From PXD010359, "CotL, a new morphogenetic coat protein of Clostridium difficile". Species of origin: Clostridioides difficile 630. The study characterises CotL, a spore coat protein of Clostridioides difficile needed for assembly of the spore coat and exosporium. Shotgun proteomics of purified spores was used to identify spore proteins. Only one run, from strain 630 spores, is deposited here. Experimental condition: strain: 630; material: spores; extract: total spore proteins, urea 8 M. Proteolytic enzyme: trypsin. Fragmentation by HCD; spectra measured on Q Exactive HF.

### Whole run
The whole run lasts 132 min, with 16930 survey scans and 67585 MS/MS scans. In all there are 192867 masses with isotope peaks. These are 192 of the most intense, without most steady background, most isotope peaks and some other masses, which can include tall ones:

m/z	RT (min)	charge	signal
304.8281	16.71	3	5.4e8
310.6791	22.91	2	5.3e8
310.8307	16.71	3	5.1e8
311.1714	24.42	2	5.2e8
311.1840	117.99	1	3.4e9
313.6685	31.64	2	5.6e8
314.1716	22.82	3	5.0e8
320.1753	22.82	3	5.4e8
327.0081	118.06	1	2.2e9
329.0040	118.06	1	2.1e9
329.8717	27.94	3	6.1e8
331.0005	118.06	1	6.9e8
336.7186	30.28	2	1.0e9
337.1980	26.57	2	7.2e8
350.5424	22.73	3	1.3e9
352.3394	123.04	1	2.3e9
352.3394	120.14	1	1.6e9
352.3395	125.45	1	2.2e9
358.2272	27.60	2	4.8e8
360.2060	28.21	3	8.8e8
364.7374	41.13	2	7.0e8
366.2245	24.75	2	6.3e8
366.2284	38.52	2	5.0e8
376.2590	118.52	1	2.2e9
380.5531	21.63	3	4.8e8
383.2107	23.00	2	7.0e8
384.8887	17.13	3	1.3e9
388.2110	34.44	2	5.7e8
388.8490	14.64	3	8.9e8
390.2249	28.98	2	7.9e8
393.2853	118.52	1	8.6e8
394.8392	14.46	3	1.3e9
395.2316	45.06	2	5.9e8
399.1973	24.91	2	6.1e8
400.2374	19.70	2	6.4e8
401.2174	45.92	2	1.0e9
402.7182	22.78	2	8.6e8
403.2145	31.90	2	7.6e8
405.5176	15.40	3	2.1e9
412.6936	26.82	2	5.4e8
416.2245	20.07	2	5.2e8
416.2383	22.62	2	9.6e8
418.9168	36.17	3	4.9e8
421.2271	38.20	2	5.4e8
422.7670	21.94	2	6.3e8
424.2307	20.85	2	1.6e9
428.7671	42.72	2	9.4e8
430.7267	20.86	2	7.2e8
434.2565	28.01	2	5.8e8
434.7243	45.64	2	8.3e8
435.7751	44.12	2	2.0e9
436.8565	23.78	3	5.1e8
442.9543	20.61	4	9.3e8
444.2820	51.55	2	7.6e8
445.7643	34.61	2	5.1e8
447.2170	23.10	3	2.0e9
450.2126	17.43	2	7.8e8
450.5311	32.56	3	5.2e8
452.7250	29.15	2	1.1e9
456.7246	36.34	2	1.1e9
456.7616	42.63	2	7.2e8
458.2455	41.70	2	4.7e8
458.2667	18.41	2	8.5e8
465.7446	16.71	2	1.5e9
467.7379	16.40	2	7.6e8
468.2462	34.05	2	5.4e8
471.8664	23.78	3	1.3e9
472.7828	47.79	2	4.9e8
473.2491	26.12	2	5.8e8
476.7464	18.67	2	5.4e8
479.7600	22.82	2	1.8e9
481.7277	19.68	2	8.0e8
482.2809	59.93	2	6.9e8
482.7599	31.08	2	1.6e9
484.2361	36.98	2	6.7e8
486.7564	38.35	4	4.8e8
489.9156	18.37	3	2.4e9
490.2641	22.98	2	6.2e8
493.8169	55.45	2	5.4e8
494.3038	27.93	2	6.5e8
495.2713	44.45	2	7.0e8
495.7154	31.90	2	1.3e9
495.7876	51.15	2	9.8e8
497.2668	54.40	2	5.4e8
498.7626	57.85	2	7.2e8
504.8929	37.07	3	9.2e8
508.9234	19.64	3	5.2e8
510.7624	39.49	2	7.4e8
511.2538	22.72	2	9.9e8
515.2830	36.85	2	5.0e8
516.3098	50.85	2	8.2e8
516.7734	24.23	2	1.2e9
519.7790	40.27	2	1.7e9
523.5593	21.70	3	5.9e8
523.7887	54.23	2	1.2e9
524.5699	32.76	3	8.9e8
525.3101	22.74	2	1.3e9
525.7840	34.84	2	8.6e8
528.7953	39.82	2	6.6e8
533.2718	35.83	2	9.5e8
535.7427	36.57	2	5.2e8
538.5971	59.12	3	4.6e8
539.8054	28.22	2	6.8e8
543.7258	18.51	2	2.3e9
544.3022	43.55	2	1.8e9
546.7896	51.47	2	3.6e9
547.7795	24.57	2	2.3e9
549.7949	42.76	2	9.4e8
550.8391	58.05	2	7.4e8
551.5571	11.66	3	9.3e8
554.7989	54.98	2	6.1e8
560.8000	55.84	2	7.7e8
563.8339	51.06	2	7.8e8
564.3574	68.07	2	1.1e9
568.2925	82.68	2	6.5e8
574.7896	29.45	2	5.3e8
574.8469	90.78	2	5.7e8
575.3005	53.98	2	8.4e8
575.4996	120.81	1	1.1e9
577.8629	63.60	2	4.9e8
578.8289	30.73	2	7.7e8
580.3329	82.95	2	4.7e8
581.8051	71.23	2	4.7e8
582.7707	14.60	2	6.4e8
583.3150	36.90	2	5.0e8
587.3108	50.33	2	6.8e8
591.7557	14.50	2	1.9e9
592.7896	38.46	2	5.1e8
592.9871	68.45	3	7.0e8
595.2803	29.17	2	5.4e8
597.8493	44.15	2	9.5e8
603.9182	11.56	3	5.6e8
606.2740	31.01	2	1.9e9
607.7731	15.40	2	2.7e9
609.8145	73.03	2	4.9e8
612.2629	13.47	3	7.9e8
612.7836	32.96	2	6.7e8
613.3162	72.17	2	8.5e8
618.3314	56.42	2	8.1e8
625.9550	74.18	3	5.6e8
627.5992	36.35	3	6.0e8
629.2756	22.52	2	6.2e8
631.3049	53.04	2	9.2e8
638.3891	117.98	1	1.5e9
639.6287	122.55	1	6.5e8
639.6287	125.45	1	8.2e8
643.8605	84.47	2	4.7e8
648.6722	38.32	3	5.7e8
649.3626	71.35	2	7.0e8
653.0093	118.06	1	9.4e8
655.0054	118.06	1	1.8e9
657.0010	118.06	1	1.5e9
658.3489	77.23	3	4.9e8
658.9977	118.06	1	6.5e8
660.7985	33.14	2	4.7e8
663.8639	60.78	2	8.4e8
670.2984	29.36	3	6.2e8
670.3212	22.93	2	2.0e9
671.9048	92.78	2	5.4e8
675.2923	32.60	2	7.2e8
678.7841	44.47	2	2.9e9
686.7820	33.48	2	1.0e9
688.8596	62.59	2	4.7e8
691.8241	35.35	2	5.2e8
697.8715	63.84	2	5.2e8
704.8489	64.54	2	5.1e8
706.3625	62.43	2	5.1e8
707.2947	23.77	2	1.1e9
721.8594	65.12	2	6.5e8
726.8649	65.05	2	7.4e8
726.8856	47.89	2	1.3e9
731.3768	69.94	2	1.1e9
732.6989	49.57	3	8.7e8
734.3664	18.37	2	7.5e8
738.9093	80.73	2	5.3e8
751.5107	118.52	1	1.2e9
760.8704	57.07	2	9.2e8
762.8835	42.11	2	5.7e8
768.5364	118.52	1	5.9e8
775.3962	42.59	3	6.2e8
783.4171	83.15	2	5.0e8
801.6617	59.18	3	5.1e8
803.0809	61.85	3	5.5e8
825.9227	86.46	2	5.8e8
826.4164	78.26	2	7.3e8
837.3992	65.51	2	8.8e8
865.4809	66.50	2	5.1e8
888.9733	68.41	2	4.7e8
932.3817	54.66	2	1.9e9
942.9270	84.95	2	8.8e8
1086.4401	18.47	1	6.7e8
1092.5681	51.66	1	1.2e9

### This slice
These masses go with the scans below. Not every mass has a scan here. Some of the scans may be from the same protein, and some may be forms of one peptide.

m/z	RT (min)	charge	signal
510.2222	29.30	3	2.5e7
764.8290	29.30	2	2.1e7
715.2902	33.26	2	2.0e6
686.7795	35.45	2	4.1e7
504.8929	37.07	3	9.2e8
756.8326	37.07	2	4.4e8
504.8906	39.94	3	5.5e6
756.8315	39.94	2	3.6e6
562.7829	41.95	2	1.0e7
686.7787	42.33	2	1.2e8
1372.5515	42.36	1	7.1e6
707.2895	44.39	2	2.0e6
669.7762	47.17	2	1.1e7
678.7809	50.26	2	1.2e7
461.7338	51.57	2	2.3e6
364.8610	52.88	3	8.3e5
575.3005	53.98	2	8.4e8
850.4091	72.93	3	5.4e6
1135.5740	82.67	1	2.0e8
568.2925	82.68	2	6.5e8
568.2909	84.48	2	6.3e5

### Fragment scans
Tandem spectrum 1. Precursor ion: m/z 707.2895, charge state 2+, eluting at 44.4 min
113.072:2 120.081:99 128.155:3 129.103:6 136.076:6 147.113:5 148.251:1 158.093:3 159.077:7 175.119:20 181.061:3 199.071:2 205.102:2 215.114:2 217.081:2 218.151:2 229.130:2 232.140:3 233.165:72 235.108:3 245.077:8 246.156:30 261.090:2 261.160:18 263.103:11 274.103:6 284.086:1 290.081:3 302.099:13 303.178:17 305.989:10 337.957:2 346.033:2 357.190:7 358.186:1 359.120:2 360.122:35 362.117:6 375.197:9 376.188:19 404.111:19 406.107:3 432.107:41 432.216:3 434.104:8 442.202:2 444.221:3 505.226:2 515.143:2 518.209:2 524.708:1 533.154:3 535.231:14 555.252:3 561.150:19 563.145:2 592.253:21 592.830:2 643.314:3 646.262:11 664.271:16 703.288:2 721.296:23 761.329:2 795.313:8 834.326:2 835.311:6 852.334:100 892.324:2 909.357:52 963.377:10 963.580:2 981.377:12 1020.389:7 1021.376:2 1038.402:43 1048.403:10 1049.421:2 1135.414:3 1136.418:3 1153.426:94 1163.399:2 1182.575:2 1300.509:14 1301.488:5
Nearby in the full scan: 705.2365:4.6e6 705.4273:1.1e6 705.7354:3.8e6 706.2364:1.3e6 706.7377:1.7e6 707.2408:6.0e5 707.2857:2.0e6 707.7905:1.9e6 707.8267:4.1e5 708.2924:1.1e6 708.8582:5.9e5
Sequence: LFDEGME[+57.0215]C[+57.0215]EAR (low); or LFDE[+57.0215]GMEC[+57.0215]EAR (very low); or LFDEGM[+57.0215]EC[+57.0215]EAR (very low)
Source protein: Uncharacterized protein (CD630_15810, Q186D6), if the peptide is right
Labelled peaks (top candidate): 175.119 [y1 +R]; 246.156 [y2 +A]; 375.197 [y3 +E]; 535.231 [y4 +C[+57.0215]]; 721.296 [y5 +E[+57.0215]]; 852.334 [y6 +M]; 909.357 [y7 +G]; 1038.402 [y8 +E]; 1153.426 [y9 +D]; 261.160 [b2 +LF]; 376.188 [b3 +D]; 505.226 [b4 +E]; 158.093 [y1-NH3]; 229.130 [y2-NH3]; 357.190 [y3-H2O]; 703.288 [y5-H2O]; 834.326 [y6-H2O]; 835.311 [y6-NH3]; 892.324 [y7-NH3]; 1020.389 [y8-H2O]; 1135.414 [y9-H2O]; 1021.376 [b8-H2O]; 233.165 [a2]; 217.081 [DE-CO internal]; 235.108 [FD-CO internal]; 245.077 [DE internal]; 263.103 [FD internal]; 284.086 [DEG-H2O internal]; 290.081 [C[+57.0215]E internal]; 302.099 [DEG internal]; 120.081 [immonium F]; 1136.418 [y9-H2O+i]

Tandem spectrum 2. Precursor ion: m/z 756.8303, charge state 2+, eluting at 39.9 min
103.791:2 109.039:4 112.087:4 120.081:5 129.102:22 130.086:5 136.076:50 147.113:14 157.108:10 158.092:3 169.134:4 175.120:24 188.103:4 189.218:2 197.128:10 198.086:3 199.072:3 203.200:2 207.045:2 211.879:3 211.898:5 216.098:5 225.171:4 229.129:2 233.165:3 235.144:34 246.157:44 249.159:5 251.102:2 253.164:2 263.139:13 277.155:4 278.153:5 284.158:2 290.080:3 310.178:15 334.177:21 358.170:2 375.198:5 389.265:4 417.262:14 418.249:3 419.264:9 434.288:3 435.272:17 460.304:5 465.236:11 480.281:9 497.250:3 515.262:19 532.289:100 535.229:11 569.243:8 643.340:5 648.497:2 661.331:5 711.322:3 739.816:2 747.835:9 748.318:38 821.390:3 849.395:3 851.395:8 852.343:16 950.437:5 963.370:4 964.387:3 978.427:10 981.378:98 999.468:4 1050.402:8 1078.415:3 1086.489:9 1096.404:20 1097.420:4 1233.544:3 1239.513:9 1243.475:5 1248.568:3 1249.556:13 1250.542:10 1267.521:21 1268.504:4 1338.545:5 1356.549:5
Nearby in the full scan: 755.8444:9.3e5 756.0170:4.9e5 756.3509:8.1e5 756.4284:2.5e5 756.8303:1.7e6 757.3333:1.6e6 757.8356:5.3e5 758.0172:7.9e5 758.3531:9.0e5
Sequence: RLFDEGMEC[+57.0215]EAR (very high)
Source protein: Uncharacterized protein (CD630_15810, Q186D6)
Labelled peaks: 175.120 [y1 +R]; 246.157 [y2 +A]; 375.198 [y3 +E]; 535.229 [y4 +C[+57.0215]]; 852.343 [y7 +GME]; 981.378 [y8 +E]; 1096.404 [y9 +D]; 1243.475 [y10 +F]; 1356.549 [y11 +L]; 417.262 [b3 +RLF]; 532.289 [b4 +D]; 661.331 [b5 +E]; 849.395 [b7 +GM]; 978.427 [b8 +E]; 1267.521 [b10 +C[+57.0215]E]; 1338.545 [b11 +A]; 157.108 [y1-H2O]; 158.092 [y1-NH3]; 229.129 [y2-NH3]; 358.170 [y3-NH3]; 963.370 [y8-H2O]; 253.164 [b2-NH3]; 515.262 [b4-NH3]; 389.265 [a3]; 950.437 [a8]; 1239.513 [a10]; 747.835 [prec-H2O²⁺]; 748.318 [prec-NH3²⁺]; 290.080 [EC[+57.0215] internal]; 112.087 [immonium R-NH3]; 120.081 [immonium F]

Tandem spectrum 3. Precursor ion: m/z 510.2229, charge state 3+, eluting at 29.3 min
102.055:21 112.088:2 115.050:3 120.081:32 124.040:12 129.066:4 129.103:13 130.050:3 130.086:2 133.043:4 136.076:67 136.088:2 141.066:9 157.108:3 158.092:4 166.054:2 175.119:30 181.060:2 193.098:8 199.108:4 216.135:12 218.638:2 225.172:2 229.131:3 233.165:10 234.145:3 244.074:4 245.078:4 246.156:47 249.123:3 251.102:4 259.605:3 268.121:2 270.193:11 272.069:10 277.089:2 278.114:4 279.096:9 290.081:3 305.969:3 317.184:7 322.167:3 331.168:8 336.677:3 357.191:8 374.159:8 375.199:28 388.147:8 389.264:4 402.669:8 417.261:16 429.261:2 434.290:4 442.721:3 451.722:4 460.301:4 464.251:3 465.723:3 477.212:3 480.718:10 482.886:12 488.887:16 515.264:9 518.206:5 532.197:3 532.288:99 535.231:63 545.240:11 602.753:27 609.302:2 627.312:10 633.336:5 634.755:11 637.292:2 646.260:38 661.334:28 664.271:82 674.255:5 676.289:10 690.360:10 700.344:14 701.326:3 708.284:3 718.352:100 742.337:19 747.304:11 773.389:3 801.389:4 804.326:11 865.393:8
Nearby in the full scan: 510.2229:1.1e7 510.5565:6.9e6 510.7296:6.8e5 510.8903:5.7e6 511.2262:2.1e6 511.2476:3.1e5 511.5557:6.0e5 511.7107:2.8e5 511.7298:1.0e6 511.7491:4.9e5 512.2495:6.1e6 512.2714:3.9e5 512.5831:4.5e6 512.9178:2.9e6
Relative to scan 2, this peptide measures about 16.00 Da heavier. The peaks in common include that scan's b3, b4, b5, y1, y2, y3 and y4. Moved by the same mass: scan 2's b7 to 865.393.
Sequence: RLFDEGM[+15.9949]EC[+57.0215]EAR (very high)
Source protein: Uncharacterized protein (CD630_15810, Q186D6)
Labelled peaks: 175.119 [y1 +R]; 246.156 [y2 +A]; 375.199 [y3 +E]; 535.231 [y4 +C[+57.0215]]; 268.121 [y4²⁺]; 664.271 [y5 +E]; 270.193 [b2 +RL]; 417.261 [b3 +F]; 532.288 [b4 +D]; 661.334 [b5 +E]; 331.168 [b5²⁺]; 718.352 [b6 +G]; 865.393 [b7 +M[+15.9949]]; 157.108 [y1-H2O]; 158.092 [y1-NH3]; 229.131 [y2-NH3]; 357.191 [y3-H2O]; 518.206 [y4-NH3]; 259.605 [y4-NH3²⁺]; 646.260 [y5-H2O]; 804.326 [y7-CH4SO]; 515.264 [b4-NH3]; 322.167 [b5-H2O²⁺]; 700.344 [b6-H2O]; 701.326 [b6-NH3]; 801.389 [b7-CH4SO]; 389.264 [a3]; 633.336 [a5]; 690.360 [a6]; 488.887 [prec-CH4SO³⁺]; 245.078 [DE internal]; 272.069 [EC[+57.0215]-H2O internal]; 290.081 [EC[+57.0215] internal]; 102.055 [immonium E]; 112.088 [immonium R-NH3]; 120.081 [immonium F]; 133.043 [immonium C(cam)]

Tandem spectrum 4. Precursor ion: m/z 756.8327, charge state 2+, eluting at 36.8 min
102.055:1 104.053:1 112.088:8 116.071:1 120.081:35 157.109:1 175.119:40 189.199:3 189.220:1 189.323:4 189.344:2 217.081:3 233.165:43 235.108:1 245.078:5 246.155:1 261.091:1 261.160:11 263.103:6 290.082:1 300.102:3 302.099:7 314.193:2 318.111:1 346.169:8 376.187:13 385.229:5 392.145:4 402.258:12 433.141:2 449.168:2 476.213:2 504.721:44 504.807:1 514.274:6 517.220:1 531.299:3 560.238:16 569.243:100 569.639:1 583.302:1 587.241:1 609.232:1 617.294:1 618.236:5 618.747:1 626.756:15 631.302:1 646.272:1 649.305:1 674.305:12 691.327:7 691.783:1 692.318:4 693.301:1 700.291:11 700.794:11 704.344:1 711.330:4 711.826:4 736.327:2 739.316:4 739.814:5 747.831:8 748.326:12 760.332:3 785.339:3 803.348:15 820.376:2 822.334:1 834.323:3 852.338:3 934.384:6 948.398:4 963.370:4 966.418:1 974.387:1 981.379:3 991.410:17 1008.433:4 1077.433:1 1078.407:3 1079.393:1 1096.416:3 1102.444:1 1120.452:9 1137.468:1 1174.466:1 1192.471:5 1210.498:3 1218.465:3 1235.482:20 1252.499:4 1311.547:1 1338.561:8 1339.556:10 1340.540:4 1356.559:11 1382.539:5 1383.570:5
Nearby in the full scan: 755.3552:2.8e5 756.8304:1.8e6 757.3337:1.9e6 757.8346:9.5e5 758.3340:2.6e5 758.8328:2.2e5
Sequence: LFDEGMEC[+57.0215]EARR (very high)
Source protein: Uncharacterized protein (CD630_15810, Q186D6)
Labelled peaks: 175.119 [y1 +R]; 402.258 [y3 +AR]; 531.299 [y4 +E]; 691.327 [y5 +C[+57.0215]]; 820.376 [y6 +E]; 476.213 [y7²⁺ +M]; 1008.433 [y8 +G]; 504.721 [y8²⁺]; 1137.468 [y9 +E]; 569.243 [y9²⁺]; 1252.499 [y10 +D]; 626.756 [y10²⁺]; 700.291 [y11²⁺ +F]; 261.160 [b2 +LF]; 376.187 [b3 +D]; 822.334 [b7]; 1338.561 [b11]; 157.109 [y1-H2O]; 314.193 [y2-NH3]; 385.229 [y3-NH3]; 514.274 [y4-NH3]; 674.305 [y5-NH3]; 803.348 [y6-NH3]; 934.384 [y7-NH3]; 991.410 [y8-NH3]; 1120.452 [y9-NH3]; 560.238 [y9-H2O²⁺]; 1235.482 [y10-NH3]; 618.236 [y10-NH3²⁺]; 1382.539 [y11-NH3]; 691.783 [y11-NH3²⁺]; 233.165 [a2]; 747.831 [prec-H2O²⁺]; 748.326 [prec-NH3²⁺]; 217.081 [DE-CO internal]; 235.108 [FD-CO internal]; 245.078 [DE internal]; 261.091 [ME internal]; 263.103 [FD internal]; 290.082 [EC[+57.0215] internal]; 300.102 [EGM-H2O internal]; 302.099 [DEG internal]; 318.111 [EGM internal]; 392.145 [FDE internal]; 433.141 [DEGM internal]; 449.168 [FDEG internal]; 517.220 [C[+57.0215]EAR internal]; 102.055 [immonium E]; 104.053 [immonium M]; 112.088 [immonium R-NH3]; 120.081 [immonium F]; 700.794 [y11²⁺+i]; 1339.556 [b11+i]

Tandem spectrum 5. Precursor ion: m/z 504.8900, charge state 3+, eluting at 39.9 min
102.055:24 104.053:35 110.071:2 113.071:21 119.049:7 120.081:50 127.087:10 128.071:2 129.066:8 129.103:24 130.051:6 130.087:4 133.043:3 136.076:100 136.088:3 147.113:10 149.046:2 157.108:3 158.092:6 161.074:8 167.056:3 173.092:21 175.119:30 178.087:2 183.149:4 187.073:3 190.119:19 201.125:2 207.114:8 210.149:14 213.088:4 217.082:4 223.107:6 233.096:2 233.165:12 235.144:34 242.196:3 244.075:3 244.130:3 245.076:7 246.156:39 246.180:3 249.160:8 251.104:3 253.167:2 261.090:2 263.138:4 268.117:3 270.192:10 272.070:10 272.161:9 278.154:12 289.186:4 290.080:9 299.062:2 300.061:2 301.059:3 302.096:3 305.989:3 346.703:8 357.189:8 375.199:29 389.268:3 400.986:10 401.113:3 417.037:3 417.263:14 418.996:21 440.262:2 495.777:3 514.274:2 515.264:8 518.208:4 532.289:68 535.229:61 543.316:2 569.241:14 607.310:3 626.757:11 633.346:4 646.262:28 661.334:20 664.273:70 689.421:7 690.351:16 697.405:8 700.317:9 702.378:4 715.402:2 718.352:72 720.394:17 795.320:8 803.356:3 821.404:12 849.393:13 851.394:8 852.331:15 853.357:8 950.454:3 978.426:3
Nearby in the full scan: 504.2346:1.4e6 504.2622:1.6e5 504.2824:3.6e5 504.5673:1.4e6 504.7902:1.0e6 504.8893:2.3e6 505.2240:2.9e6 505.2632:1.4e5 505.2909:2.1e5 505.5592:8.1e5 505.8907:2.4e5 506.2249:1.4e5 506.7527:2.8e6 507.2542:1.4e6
Same neutral mass as scan 2, at another charge and at about the same time. The peaks in common include scan 2's b4, b5, b7, y1, y2, y3, y4 and y7.
Sequence: RLFDEGMEC[+57.0215]EAR (very high)
Source protein: Uncharacterized protein (CD630_15810, Q186D6)
Labelled peaks: 175.119 [y1 +R]; 246.156 [y2 +A]; 375.199 [y3 +E]; 535.229 [y4 +C[+57.0215]]; 268.117 [y4²⁺]; 664.273 [y5 +E]; 795.320 [y6 +M]; 852.331 [y7 +G]; 270.192 [b2 +RL]; 417.263 [b3 +F]; 532.289 [b4 +D]; 661.334 [b5 +E]; 718.352 [b6 +G]; 849.393 [b7 +M]; 157.108 [y1-H2O]; 158.092 [y1-NH3]; 357.189 [y3-H2O]; 518.208 [y4-NH3]; 646.262 [y5-H2O]; 253.167 [b2-NH3]; 127.087 [b2-NH3²⁺]; 514.274 [b4-H2O]; 515.264 [b4-NH3]; 242.196 [a2]; 389.268 [a3]; 187.073 [EG internal]; 217.082 [DE-CO internal]; 233.096 [ME-CO internal]; 245.076 [DE internal]; 261.090 [ME internal]; 272.070 [EC[+57.0215]-H2O internal]; 290.080 [EC[+57.0215] internal]; 302.096 [DEG internal]; 102.055 [immonium E]; 104.053 [immonium M]; 120.081 [immonium F]; 133.043 [immonium C(cam)]

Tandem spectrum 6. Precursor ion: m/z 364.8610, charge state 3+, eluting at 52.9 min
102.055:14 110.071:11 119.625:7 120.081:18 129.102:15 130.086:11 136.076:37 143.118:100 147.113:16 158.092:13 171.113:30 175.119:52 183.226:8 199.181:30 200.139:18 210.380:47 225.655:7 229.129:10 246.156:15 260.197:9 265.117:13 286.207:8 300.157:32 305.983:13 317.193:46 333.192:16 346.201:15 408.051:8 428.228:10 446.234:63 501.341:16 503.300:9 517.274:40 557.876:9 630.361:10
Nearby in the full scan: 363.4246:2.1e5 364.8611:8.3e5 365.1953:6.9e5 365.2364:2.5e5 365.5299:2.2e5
Sequence: GIEYLAEAAR (very high)
Source protein: Uncharacterized protein (CD630_15810, Q186D6)
Labelled peaks: 175.119 [y1 +R]; 246.156 [y2 +A]; 317.193 [y3 +A]; 446.234 [y4 +E]; 517.274 [y5 +A]; 630.361 [y6 +L]; 171.113 [b2 +GI]; 300.157 [b3 +E]; 158.092 [y1-NH3]; 229.129 [y2-NH3]; 428.228 [y4-H2O]; 143.118 [a2]; 102.055 [immonium E]; 136.076 [immonium Y]

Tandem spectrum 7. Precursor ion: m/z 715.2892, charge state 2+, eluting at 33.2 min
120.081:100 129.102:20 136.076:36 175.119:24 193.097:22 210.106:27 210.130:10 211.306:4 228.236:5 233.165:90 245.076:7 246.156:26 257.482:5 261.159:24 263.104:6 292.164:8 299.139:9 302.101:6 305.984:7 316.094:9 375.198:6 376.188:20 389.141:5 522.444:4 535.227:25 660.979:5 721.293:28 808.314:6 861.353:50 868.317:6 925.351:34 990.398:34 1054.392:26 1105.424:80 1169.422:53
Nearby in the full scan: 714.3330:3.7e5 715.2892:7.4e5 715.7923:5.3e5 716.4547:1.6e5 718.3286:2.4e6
Compared with scan 3, the neutral mass is about 99.08 Da lighter. Recurring here: that scan's y1, y2, y3 and y4.
Sequence: LFDEGM[+15.9949]E[+57.0215]C[+57.0215]EAR (moderate)
Source protein: Uncharacterized protein (CD630_15810, Q186D6), if the peptide is right
Labelled peaks: 175.119 [y1 +R]; 246.156 [y2 +A]; 375.198 [y3 +E]; 535.227 [y4 +C[+57.0215]]; 721.293 [y5 +E[+57.0215]]; 868.317 [y6 +M[+15.9949]]; 925.351 [y7 +G]; 1054.392 [y8 +E]; 1169.422 [y9 +D]; 261.159 [b2 +LF]; 376.188 [b3 +D]; 861.353 [y7-CH4SO]; 990.398 [y8-CH4SO]; 1105.424 [y9-CH4SO]; 233.165 [a2]; 245.076 [DE internal]; 263.104 [FD internal]; 120.081 [immonium F]

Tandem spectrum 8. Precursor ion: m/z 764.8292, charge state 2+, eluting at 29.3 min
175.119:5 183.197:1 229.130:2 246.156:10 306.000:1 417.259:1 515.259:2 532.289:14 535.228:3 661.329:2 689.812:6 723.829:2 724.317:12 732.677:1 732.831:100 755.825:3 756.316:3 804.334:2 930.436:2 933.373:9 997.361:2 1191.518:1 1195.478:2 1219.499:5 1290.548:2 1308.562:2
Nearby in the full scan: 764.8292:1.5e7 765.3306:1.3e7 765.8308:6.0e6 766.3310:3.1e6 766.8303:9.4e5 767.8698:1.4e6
Same neutral mass as scan 3, in a different charge state and at about the same time. The peaks in common include scan 3's b3, b4, b5, y1, y2 and y4.
Sequence: RLFDEGM[+15.9949]EC[+57.0215]EAR (very high)
Source protein: Uncharacterized protein (CD630_15810, Q186D6)
Labelled peaks: 175.119 [y1 +R]; 246.156 [y2 +A]; 535.228 [y4 +C[+57.0215]E]; 997.361 [y8]; 417.259 [b3 +RLF]; 532.289 [b4 +D]; 661.329 [b5 +E]; 229.130 [y2-NH3]; 804.334 [y7-CH4SO]; 933.373 [y8-CH4SO]; 515.259 [b4-NH3]; 1219.499 [b10-CH4SO]; 732.831 [prec-CH4SO²⁺]; 755.825 [prec-H2O²⁺]; 756.316 [prec-NH3²⁺]

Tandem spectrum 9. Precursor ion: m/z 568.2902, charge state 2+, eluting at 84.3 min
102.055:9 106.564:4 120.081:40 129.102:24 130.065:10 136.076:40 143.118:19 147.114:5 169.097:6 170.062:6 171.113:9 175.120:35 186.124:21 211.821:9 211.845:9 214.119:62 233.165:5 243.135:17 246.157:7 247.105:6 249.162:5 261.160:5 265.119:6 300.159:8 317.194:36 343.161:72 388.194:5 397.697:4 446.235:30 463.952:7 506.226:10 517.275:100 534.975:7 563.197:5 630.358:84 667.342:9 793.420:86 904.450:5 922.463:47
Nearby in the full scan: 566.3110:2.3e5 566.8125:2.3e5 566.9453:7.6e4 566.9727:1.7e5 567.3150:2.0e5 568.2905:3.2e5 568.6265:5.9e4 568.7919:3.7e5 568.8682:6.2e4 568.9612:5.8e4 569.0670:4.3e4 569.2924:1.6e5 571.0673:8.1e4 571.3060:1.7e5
Relative to scan 6, this peptide measures about 43.00 Da heavier. The peaks in common include scan 6's y1, y2, y3, y4, y5 and y6. Shifted by that mass: that scan's b2 to 214.119, b3 to 343.161.
Sequence: [+43.0058]-GIEYLAEAAR (high)
Source protein: Uncharacterized protein (CD630_15810, Q186D6)
Labelled peaks: 175.120 [y1 +R]; 246.157 [y2 +A]; 317.194 [y3 +A]; 446.235 [y4 +E]; 517.275 [y5 +A]; 630.358 [y6 +L]; 793.420 [y7 +Y]; 922.463 [y8 +E]; 214.119 [b2 +[+43.0058]-GI]; 343.161 [b3 +E]; 506.226 [b4 +Y]; 904.450 [y8-H2O]; 186.124 [a2]; 243.135 [IE internal]; 102.055 [immonium E]; 136.076 [immonium Y]

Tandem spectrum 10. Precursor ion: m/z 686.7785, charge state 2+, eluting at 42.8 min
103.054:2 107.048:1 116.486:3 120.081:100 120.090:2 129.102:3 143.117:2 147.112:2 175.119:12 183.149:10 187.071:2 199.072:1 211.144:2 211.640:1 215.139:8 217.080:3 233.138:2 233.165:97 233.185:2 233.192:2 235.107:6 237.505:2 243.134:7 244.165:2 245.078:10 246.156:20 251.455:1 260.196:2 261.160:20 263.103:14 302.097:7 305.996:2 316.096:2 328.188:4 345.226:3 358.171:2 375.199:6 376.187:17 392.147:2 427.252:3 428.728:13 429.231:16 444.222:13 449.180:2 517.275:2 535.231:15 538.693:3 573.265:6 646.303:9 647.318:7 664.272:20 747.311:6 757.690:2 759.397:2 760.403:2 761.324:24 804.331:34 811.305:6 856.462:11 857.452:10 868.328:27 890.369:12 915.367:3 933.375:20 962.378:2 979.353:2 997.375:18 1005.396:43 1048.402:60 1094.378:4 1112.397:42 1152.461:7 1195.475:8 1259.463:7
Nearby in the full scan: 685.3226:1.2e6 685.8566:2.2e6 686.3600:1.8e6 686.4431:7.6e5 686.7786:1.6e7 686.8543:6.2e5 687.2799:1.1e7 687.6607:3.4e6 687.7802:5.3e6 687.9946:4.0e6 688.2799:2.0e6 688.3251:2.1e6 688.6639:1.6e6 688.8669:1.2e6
Against scan 8, this peptide measures about 156.10 Da lighter. Recurring here: scan 8's y1, y2, y4 and y8. Shifted by that mass: scan 8's b3 to 261.160 (b2 here), b4 to 376.187 (b3 here).
Sequence: LFDEGM[+15.9949]EC[+57.0215]EAR (very high)
Source protein: Uncharacterized protein (CD630_15810, Q186D6)
Labelled peaks: 175.119 [y1 +R]; 246.156 [y2 +A]; 375.199 [y3 +E]; 535.231 [y4 +C[+57.0215]]; 664.272 [y5 +E]; 811.305 [y6 +M[+15.9949]]; 868.328 [y7 +G]; 997.375 [y8 +E]; 1112.397 [y9 +D]; 1259.463 [y10 +F]; 261.160 [b2 +LF]; 376.187 [b3 +D]; 747.311 [y6-CH4SO]; 804.331 [y7-CH4SO]; 933.375 [y8-CH4SO]; 979.353 [y8-H2O]; 1048.402 [y9-CH4SO]; 1094.378 [y9-H2O]; 1195.475 [y10-CH4SO]; 233.165 [a2]; 187.071 [EG internal]; 217.080 [DE-CO internal]; 235.107 [FD-CO internal]; 245.078 [DE internal]; 263.103 [FD internal]; 302.097 [DEG internal]; 392.147 [FDE internal]; 120.081 [immonium F]

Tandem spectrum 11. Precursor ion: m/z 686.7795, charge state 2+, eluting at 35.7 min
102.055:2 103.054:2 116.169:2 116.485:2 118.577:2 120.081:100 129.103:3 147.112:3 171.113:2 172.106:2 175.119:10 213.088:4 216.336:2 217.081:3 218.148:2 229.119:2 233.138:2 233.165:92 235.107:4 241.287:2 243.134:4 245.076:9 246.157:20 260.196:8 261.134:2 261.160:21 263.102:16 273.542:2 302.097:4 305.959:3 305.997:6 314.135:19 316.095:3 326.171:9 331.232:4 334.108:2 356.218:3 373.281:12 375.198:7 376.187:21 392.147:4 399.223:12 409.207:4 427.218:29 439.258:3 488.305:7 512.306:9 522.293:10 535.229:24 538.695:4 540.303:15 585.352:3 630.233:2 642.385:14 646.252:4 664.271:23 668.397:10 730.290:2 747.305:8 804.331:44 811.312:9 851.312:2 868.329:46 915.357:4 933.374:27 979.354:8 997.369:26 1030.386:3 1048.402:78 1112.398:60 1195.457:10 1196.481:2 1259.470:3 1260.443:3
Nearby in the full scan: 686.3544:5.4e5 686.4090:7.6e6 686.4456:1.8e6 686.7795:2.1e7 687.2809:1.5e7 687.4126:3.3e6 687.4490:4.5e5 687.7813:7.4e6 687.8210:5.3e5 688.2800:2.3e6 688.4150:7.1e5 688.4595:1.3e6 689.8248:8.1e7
Same precursor as scan 10, but 7 min earlier. Shared peaks include scan 10's y3, y4, y5, y6, y7, y8, y9 and y10.
Sequence: LFDEGM[+15.9949]EC[+57.0215]EAR (very high)
Source protein: Uncharacterized protein (CD630_15810, Q186D6)
Labelled peaks: 175.119 [y1 +R]; 246.157 [y2 +A]; 375.198 [y3 +E]; 535.229 [y4 +C[+57.0215]]; 664.271 [y5 +E]; 811.312 [y6 +M[+15.9949]]; 868.329 [y7 +G]; 997.369 [y8 +E]; 1112.398 [y9 +D]; 1259.470 [y10 +F]; 630.233 [y10²⁺]; 261.160 [b2 +LF]; 376.187 [b3 +D]; 747.305 [y6-CH4SO]; 804.331 [y7-CH4SO]; 933.374 [y8-CH4SO]; 979.354 [y8-H2O]; 1048.402 [y9-CH4SO]; 233.165 [a2]; 217.081 [DE-CO internal]; 235.107 [FD-CO internal]; 245.076 [DE internal]; 263.102 [FD internal]; 302.097 [DEG internal]; 316.095 [EGM[+15.9949]-H2O internal]; 334.108 [EGM[+15.9949] internal]; 392.147 [FDE internal]; 102.055 [immonium E]; 120.081 [immonium F]

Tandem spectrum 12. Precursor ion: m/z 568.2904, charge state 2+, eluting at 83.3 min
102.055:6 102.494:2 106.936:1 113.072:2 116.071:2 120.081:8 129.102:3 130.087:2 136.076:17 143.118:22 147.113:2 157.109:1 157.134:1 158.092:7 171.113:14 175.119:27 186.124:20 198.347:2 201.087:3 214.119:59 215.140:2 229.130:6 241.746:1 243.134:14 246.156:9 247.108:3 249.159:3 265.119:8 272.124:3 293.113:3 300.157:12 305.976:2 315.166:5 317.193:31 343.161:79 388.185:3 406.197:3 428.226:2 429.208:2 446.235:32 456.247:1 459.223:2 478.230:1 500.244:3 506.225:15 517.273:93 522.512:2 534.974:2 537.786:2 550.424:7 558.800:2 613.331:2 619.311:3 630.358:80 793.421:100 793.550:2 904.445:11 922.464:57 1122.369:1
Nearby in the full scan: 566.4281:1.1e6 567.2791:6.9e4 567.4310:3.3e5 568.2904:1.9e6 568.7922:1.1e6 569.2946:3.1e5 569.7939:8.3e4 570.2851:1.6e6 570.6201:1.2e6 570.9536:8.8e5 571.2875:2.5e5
Same precursor as scan 9. Recurring here: scan 9's y1, y2, y3, y4, y5, y6, y7 and y8.
Sequence: [+43.0058]-GIEYLAEAAR (high)
Source protein: Uncharacterized protein (CD630_15810, Q186D6)
Labelled peaks: 175.119 [y1 +R]; 246.156 [y2 +A]; 317.193 [y3 +A]; 446.235 [y4 +E]; 517.273 [y5 +A]; 630.358 [y6 +L]; 793.421 [y7 +Y]; 922.464 [y8 +E]; 214.119 [b2 +[+43.0058]-GI]; 343.161 [b3 +E]; 506.225 [b4 +Y]; 619.311 [b5 +L]; 157.109 [y1-H2O]; 158.092 [y1-NH3]; 229.130 [y2-NH3]; 428.226 [y4-H2O]; 429.208 [y4-NH3]; 500.244 [y5-NH3]; 613.331 [y6-NH3]; 904.445 [y8-H2O]; 186.124 [a2]; 315.166 [a3]; 478.230 [a4]; 201.087 [AE internal]; 215.140 [IE-CO internal]; 243.134 [IE internal]; 265.119 [EY-CO internal]; 272.124 [AEA internal]; 293.113 [EY internal]; 388.185 [IEY-H2O internal]; 406.197 [IEY internal]; 102.055 [immonium E]; 136.076 [immonium Y]

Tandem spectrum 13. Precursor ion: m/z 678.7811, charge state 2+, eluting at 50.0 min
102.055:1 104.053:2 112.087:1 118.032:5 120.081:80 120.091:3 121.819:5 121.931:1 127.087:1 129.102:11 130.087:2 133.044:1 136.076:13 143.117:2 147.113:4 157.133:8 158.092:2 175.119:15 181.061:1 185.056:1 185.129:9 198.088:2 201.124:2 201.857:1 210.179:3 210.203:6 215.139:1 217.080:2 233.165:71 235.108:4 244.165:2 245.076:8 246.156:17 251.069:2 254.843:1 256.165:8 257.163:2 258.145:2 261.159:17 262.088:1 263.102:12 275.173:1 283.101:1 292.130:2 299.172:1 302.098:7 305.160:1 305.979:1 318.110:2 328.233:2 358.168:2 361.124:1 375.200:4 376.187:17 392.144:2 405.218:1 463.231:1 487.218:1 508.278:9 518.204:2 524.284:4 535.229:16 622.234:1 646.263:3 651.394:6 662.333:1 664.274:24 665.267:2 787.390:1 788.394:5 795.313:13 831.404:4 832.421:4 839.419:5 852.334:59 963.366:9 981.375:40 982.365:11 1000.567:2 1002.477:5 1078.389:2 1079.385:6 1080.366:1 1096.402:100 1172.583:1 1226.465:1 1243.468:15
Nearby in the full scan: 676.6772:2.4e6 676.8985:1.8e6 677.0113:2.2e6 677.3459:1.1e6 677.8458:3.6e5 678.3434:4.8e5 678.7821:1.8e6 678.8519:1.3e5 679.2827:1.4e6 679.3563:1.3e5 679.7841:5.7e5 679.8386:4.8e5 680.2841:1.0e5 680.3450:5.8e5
Against scan 10, this peptide measures about 15.99 Da lighter. Recurring here: that scan's b2, b3, y1, y2, y3, y4 and y5. Shifted by that mass: that scan's y6 to 795.313, y7 to 852.334, y8 to 981.375, y9 to 1096.402, y10 to 1243.468.
Sequence: LFDEGMEC[+57.0215]EAR (very high)
Source protein: Uncharacterized protein (CD630_15810, Q186D6)
Labelled peaks: 175.119 [y1 +R]; 246.156 [y2 +A]; 375.200 [y3 +E]; 535.229 [y4 +C[+57.0215]]; 664.274 [y5 +E]; 795.313 [y6 +M]; 852.334 [y7 +G]; 981.375 [y8 +E]; 1096.402 [y9 +D]; 1243.468 [y10 +F]; 622.234 [y10²⁺]; 261.159 [b2 +LF]; 376.187 [b3 +D]; 982.365 [b8]; 158.092 [y1-NH3]; 358.168 [y3-NH3]; 518.204 [y4-NH3]; 646.263 [y5-H2O]; 963.366 [y8-H2O]; 1078.389 [y9-H2O]; 1079.385 [y9-NH3]; 487.218 [b4-H2O]; 233.165 [a2]; 217.080 [DE-CO internal]; 235.108 [FD-CO internal]; 245.076 [DE internal]; 263.102 [FD internal]; 302.098 [DEG internal]; 318.110 [EGM internal]; 392.144 [FDE internal]; 102.055 [immonium E]; 104.053 [immonium M]; 112.087 [immonium R-NH3]; 120.081 [immonium F]; 133.044 [immonium C(cam)]

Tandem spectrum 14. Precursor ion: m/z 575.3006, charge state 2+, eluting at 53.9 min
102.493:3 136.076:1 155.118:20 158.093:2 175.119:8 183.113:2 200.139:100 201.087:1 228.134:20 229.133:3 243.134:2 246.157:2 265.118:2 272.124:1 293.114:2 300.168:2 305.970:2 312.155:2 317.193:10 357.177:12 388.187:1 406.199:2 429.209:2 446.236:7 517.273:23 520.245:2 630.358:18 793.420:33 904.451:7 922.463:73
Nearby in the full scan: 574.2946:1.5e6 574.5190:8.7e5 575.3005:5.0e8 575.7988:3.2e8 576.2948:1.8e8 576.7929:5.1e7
Against scan 6, the neutral mass is about 57.03 Da heavier. The peaks in common include scan 6's y1, y2, y3, y4, y5 and y6. Moved by the same mass: that scan's b2 to 228.134, b3 to 357.177.
Sequence: [+57.0215]-GIEYLAEAAR (moderate)
Source protein: Uncharacterized protein (CD630_15810, Q186D6), if the peptide is right
Labelled peaks: 175.119 [y1 +R]; 246.157 [y2 +A]; 317.193 [y3 +A]; 446.236 [y4 +E]; 517.273 [y5 +A]; 630.358 [y6 +L]; 793.420 [y7 +Y]; 922.463 [y8 +E]; 228.134 [b2 +[+57.0215]-GI]; 357.177 [b3 +E]; 520.245 [b4 +Y]; 158.093 [y1-NH3]; 229.133 [y2-NH3]; 300.168 [y3-NH3]; 429.209 [y4-NH3]; 200.139 [a2]; 201.087 [AE internal]; 243.134 [IE internal]; 265.118 [EY-CO internal]; 272.124 [AEA internal]; 293.114 [EY internal]; 388.187 [IEY-H2O internal]; 406.199 [IEY internal]; 136.076 [immonium Y]

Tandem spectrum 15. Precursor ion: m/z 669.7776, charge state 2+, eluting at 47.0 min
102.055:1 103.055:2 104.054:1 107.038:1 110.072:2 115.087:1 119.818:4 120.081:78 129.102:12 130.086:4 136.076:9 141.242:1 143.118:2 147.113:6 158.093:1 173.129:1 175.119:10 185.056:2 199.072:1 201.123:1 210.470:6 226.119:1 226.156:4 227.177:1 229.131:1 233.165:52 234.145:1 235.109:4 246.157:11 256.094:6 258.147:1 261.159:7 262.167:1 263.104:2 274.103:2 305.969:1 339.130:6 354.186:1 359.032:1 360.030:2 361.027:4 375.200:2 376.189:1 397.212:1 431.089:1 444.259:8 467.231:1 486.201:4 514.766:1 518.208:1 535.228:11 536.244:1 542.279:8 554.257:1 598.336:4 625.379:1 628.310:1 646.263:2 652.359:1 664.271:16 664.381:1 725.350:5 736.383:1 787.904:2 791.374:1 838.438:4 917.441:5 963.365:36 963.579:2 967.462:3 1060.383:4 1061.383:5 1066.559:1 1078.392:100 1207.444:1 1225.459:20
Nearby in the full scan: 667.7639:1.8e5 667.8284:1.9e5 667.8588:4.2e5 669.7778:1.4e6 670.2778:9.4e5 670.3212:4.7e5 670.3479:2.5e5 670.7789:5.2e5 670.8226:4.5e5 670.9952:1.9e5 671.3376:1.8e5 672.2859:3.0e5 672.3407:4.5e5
Against scan 13, this peptide measures about 18.01 Da lighter. Shared peaks include scan 13's b2, b3, y1, y2, y3, y4 and y5. Shifted by that mass: scan 13's y8 to 963.365, y9 to 1078.392, y10 to 1225.459.
Sequence: LFDE[-18.0106]GMEC[+57.0215]EAR (high)
Source protein: Uncharacterized protein (CD630_15810, Q186D6)
Labelled peaks: 175.119 [y1 +R]; 246.157 [y2 +A]; 375.200 [y3 +E]; 535.228 [y4 +C[+57.0215]]; 664.271 [y5 +E]; 963.365 [y8 +E[-18.0106]GM]; 1078.392 [y9 +D]; 1225.459 [y10 +F]; 261.159 [b2 +LF]; 376.189 [b3 +D]; 158.093 [y1-NH3]; 229.131 [y2-NH3]; 646.263 [y5-H2O]; 1060.383 [y9-H2O]; 1207.444 [y10-H2O]; 233.165 [a2]; 235.109 [FD-CO internal]; 263.104 [FD internal]; 102.055 [immonium E]; 104.054 [immonium M]; 120.081 [immonium F]; 1061.383 [y9-H2O+i]

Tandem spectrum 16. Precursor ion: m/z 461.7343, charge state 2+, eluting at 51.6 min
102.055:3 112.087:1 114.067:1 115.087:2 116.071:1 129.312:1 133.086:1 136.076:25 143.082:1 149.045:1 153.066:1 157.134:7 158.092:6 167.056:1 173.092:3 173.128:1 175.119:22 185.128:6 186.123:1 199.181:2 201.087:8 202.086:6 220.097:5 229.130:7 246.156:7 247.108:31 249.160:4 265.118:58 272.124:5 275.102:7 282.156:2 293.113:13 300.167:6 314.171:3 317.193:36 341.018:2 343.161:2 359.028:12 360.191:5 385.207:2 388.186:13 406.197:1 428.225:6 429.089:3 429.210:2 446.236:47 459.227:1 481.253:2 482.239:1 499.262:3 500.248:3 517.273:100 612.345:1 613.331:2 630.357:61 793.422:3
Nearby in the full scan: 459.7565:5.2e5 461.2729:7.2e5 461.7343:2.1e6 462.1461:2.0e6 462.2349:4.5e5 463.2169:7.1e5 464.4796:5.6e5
Relative to scan 6, the neutral mass is about 170.11 Da lighter. Recurring here: that scan's y1, y2, y3, y4, y5 and y6.
Sequence: EYLAEAAR (very high)
Source protein: Uncharacterized protein (CD630_15810, Q186D6)
Labelled peaks: 175.119 [y1 +R]; 246.156 [y2 +A]; 317.193 [y3 +A]; 446.236 [y4 +E]; 517.273 [y5 +A]; 630.357 [y6 +L]; 793.422 [y7 +Y]; 293.113 [b2 +EY]; 406.197 [b3 +L]; 158.092 [y1-NH3]; 229.130 [y2-NH3]; 300.167 [y3-NH3]; 428.225 [y4-H2O]; 429.210 [y4-NH3]; 499.262 [y5-H2O]; 500.248 [y5-NH3]; 612.345 [y6-H2O]; 613.331 [y6-NH3]; 275.102 [b2-H2O]; 388.186 [b3-H2O]; 459.227 [b4-H2O]; 102.055 [a1]; 265.118 [a2]; 115.087 [AA-CO internal]; 143.082 [AA internal]; 157.134 [LA-CO internal]; 173.092 [AE-CO internal]; 185.128 [LA internal]; 201.087 [AE internal]; 272.124 [AEA internal]; 314.171 [LAE internal]; 343.161 [AEAA internal]; 385.207 [LAEA internal]; 112.087 [immonium R-NH3]; 136.076 [immonium Y]

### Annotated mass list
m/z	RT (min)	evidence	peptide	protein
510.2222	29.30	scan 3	RLFDEGM[+15.9949]EC[+57.0215]EAR	Uncharacterized protein (Q186D6)
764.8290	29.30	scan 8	RLFDEGM[+15.9949]EC[+57.0215]EAR	Uncharacterized protein (Q186D6)
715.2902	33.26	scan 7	LFDEGM[+15.9949]E[+57.0215]C[+57.0215]EAR (uncertain)	Uncharacterized protein (Q186D6), if the peptide is right
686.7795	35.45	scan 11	LFDEGM[+15.9949]EC[+57.0215]EAR	Uncharacterized protein (Q186D6)
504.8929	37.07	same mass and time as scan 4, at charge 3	LFDEGMEC[+57.0215]EARR	Uncharacterized protein (Q186D6)
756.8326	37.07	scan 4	LFDEGMEC[+57.0215]EARR	Uncharacterized protein (Q186D6)
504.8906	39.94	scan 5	RLFDEGMEC[+57.0215]EAR	Uncharacterized protein (Q186D6)
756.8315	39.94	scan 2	RLFDEGMEC[+57.0215]EAR	Uncharacterized protein (Q186D6)
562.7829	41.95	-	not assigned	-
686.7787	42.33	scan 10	LFDEGM[+15.9949]EC[+57.0215]EAR	Uncharacterized protein (Q186D6)
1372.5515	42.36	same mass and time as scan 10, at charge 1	LFDEGM[+15.9949]EC[+57.0215]EAR	Uncharacterized protein (Q186D6)
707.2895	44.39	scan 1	LFDEGME[+57.0215]C[+57.0215]EAR (only a guess)	Uncharacterized protein (Q186D6), if the peptide is right
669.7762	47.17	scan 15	LFDE[-18.0106]GMEC[+57.0215]EAR	Uncharacterized protein (Q186D6)
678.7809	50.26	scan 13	LFDEGMEC[+57.0215]EAR	Uncharacterized protein (Q186D6)
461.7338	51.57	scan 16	EYLAEAAR	Uncharacterized protein (Q186D6)
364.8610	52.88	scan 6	GIEYLAEAAR	Uncharacterized protein (Q186D6)
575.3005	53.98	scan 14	[+57.0215]-GIEYLAEAAR (uncertain)	Uncharacterized protein (Q186D6), if the peptide is right
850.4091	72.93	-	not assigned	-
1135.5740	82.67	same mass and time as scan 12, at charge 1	[+43.0058]-GIEYLAEAAR	Uncharacterized protein (Q186D6)
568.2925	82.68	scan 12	[+43.0058]-GIEYLAEAAR	Uncharacterized protein (Q186D6)
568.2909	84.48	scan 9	[+43.0058]-GIEYLAEAAR	Uncharacterized protein (Q186D6)

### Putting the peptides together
- Scans 2, 3, 4, 5, 6, 8, 9, 10, 11, 12, 13, 15 and 16: 5 peptides of Uncharacterized protein (CD630_15810, Q186D6). These scans cover residues 114-135 of its 160 residues. Scans 1, 7 and 14 may belong here too.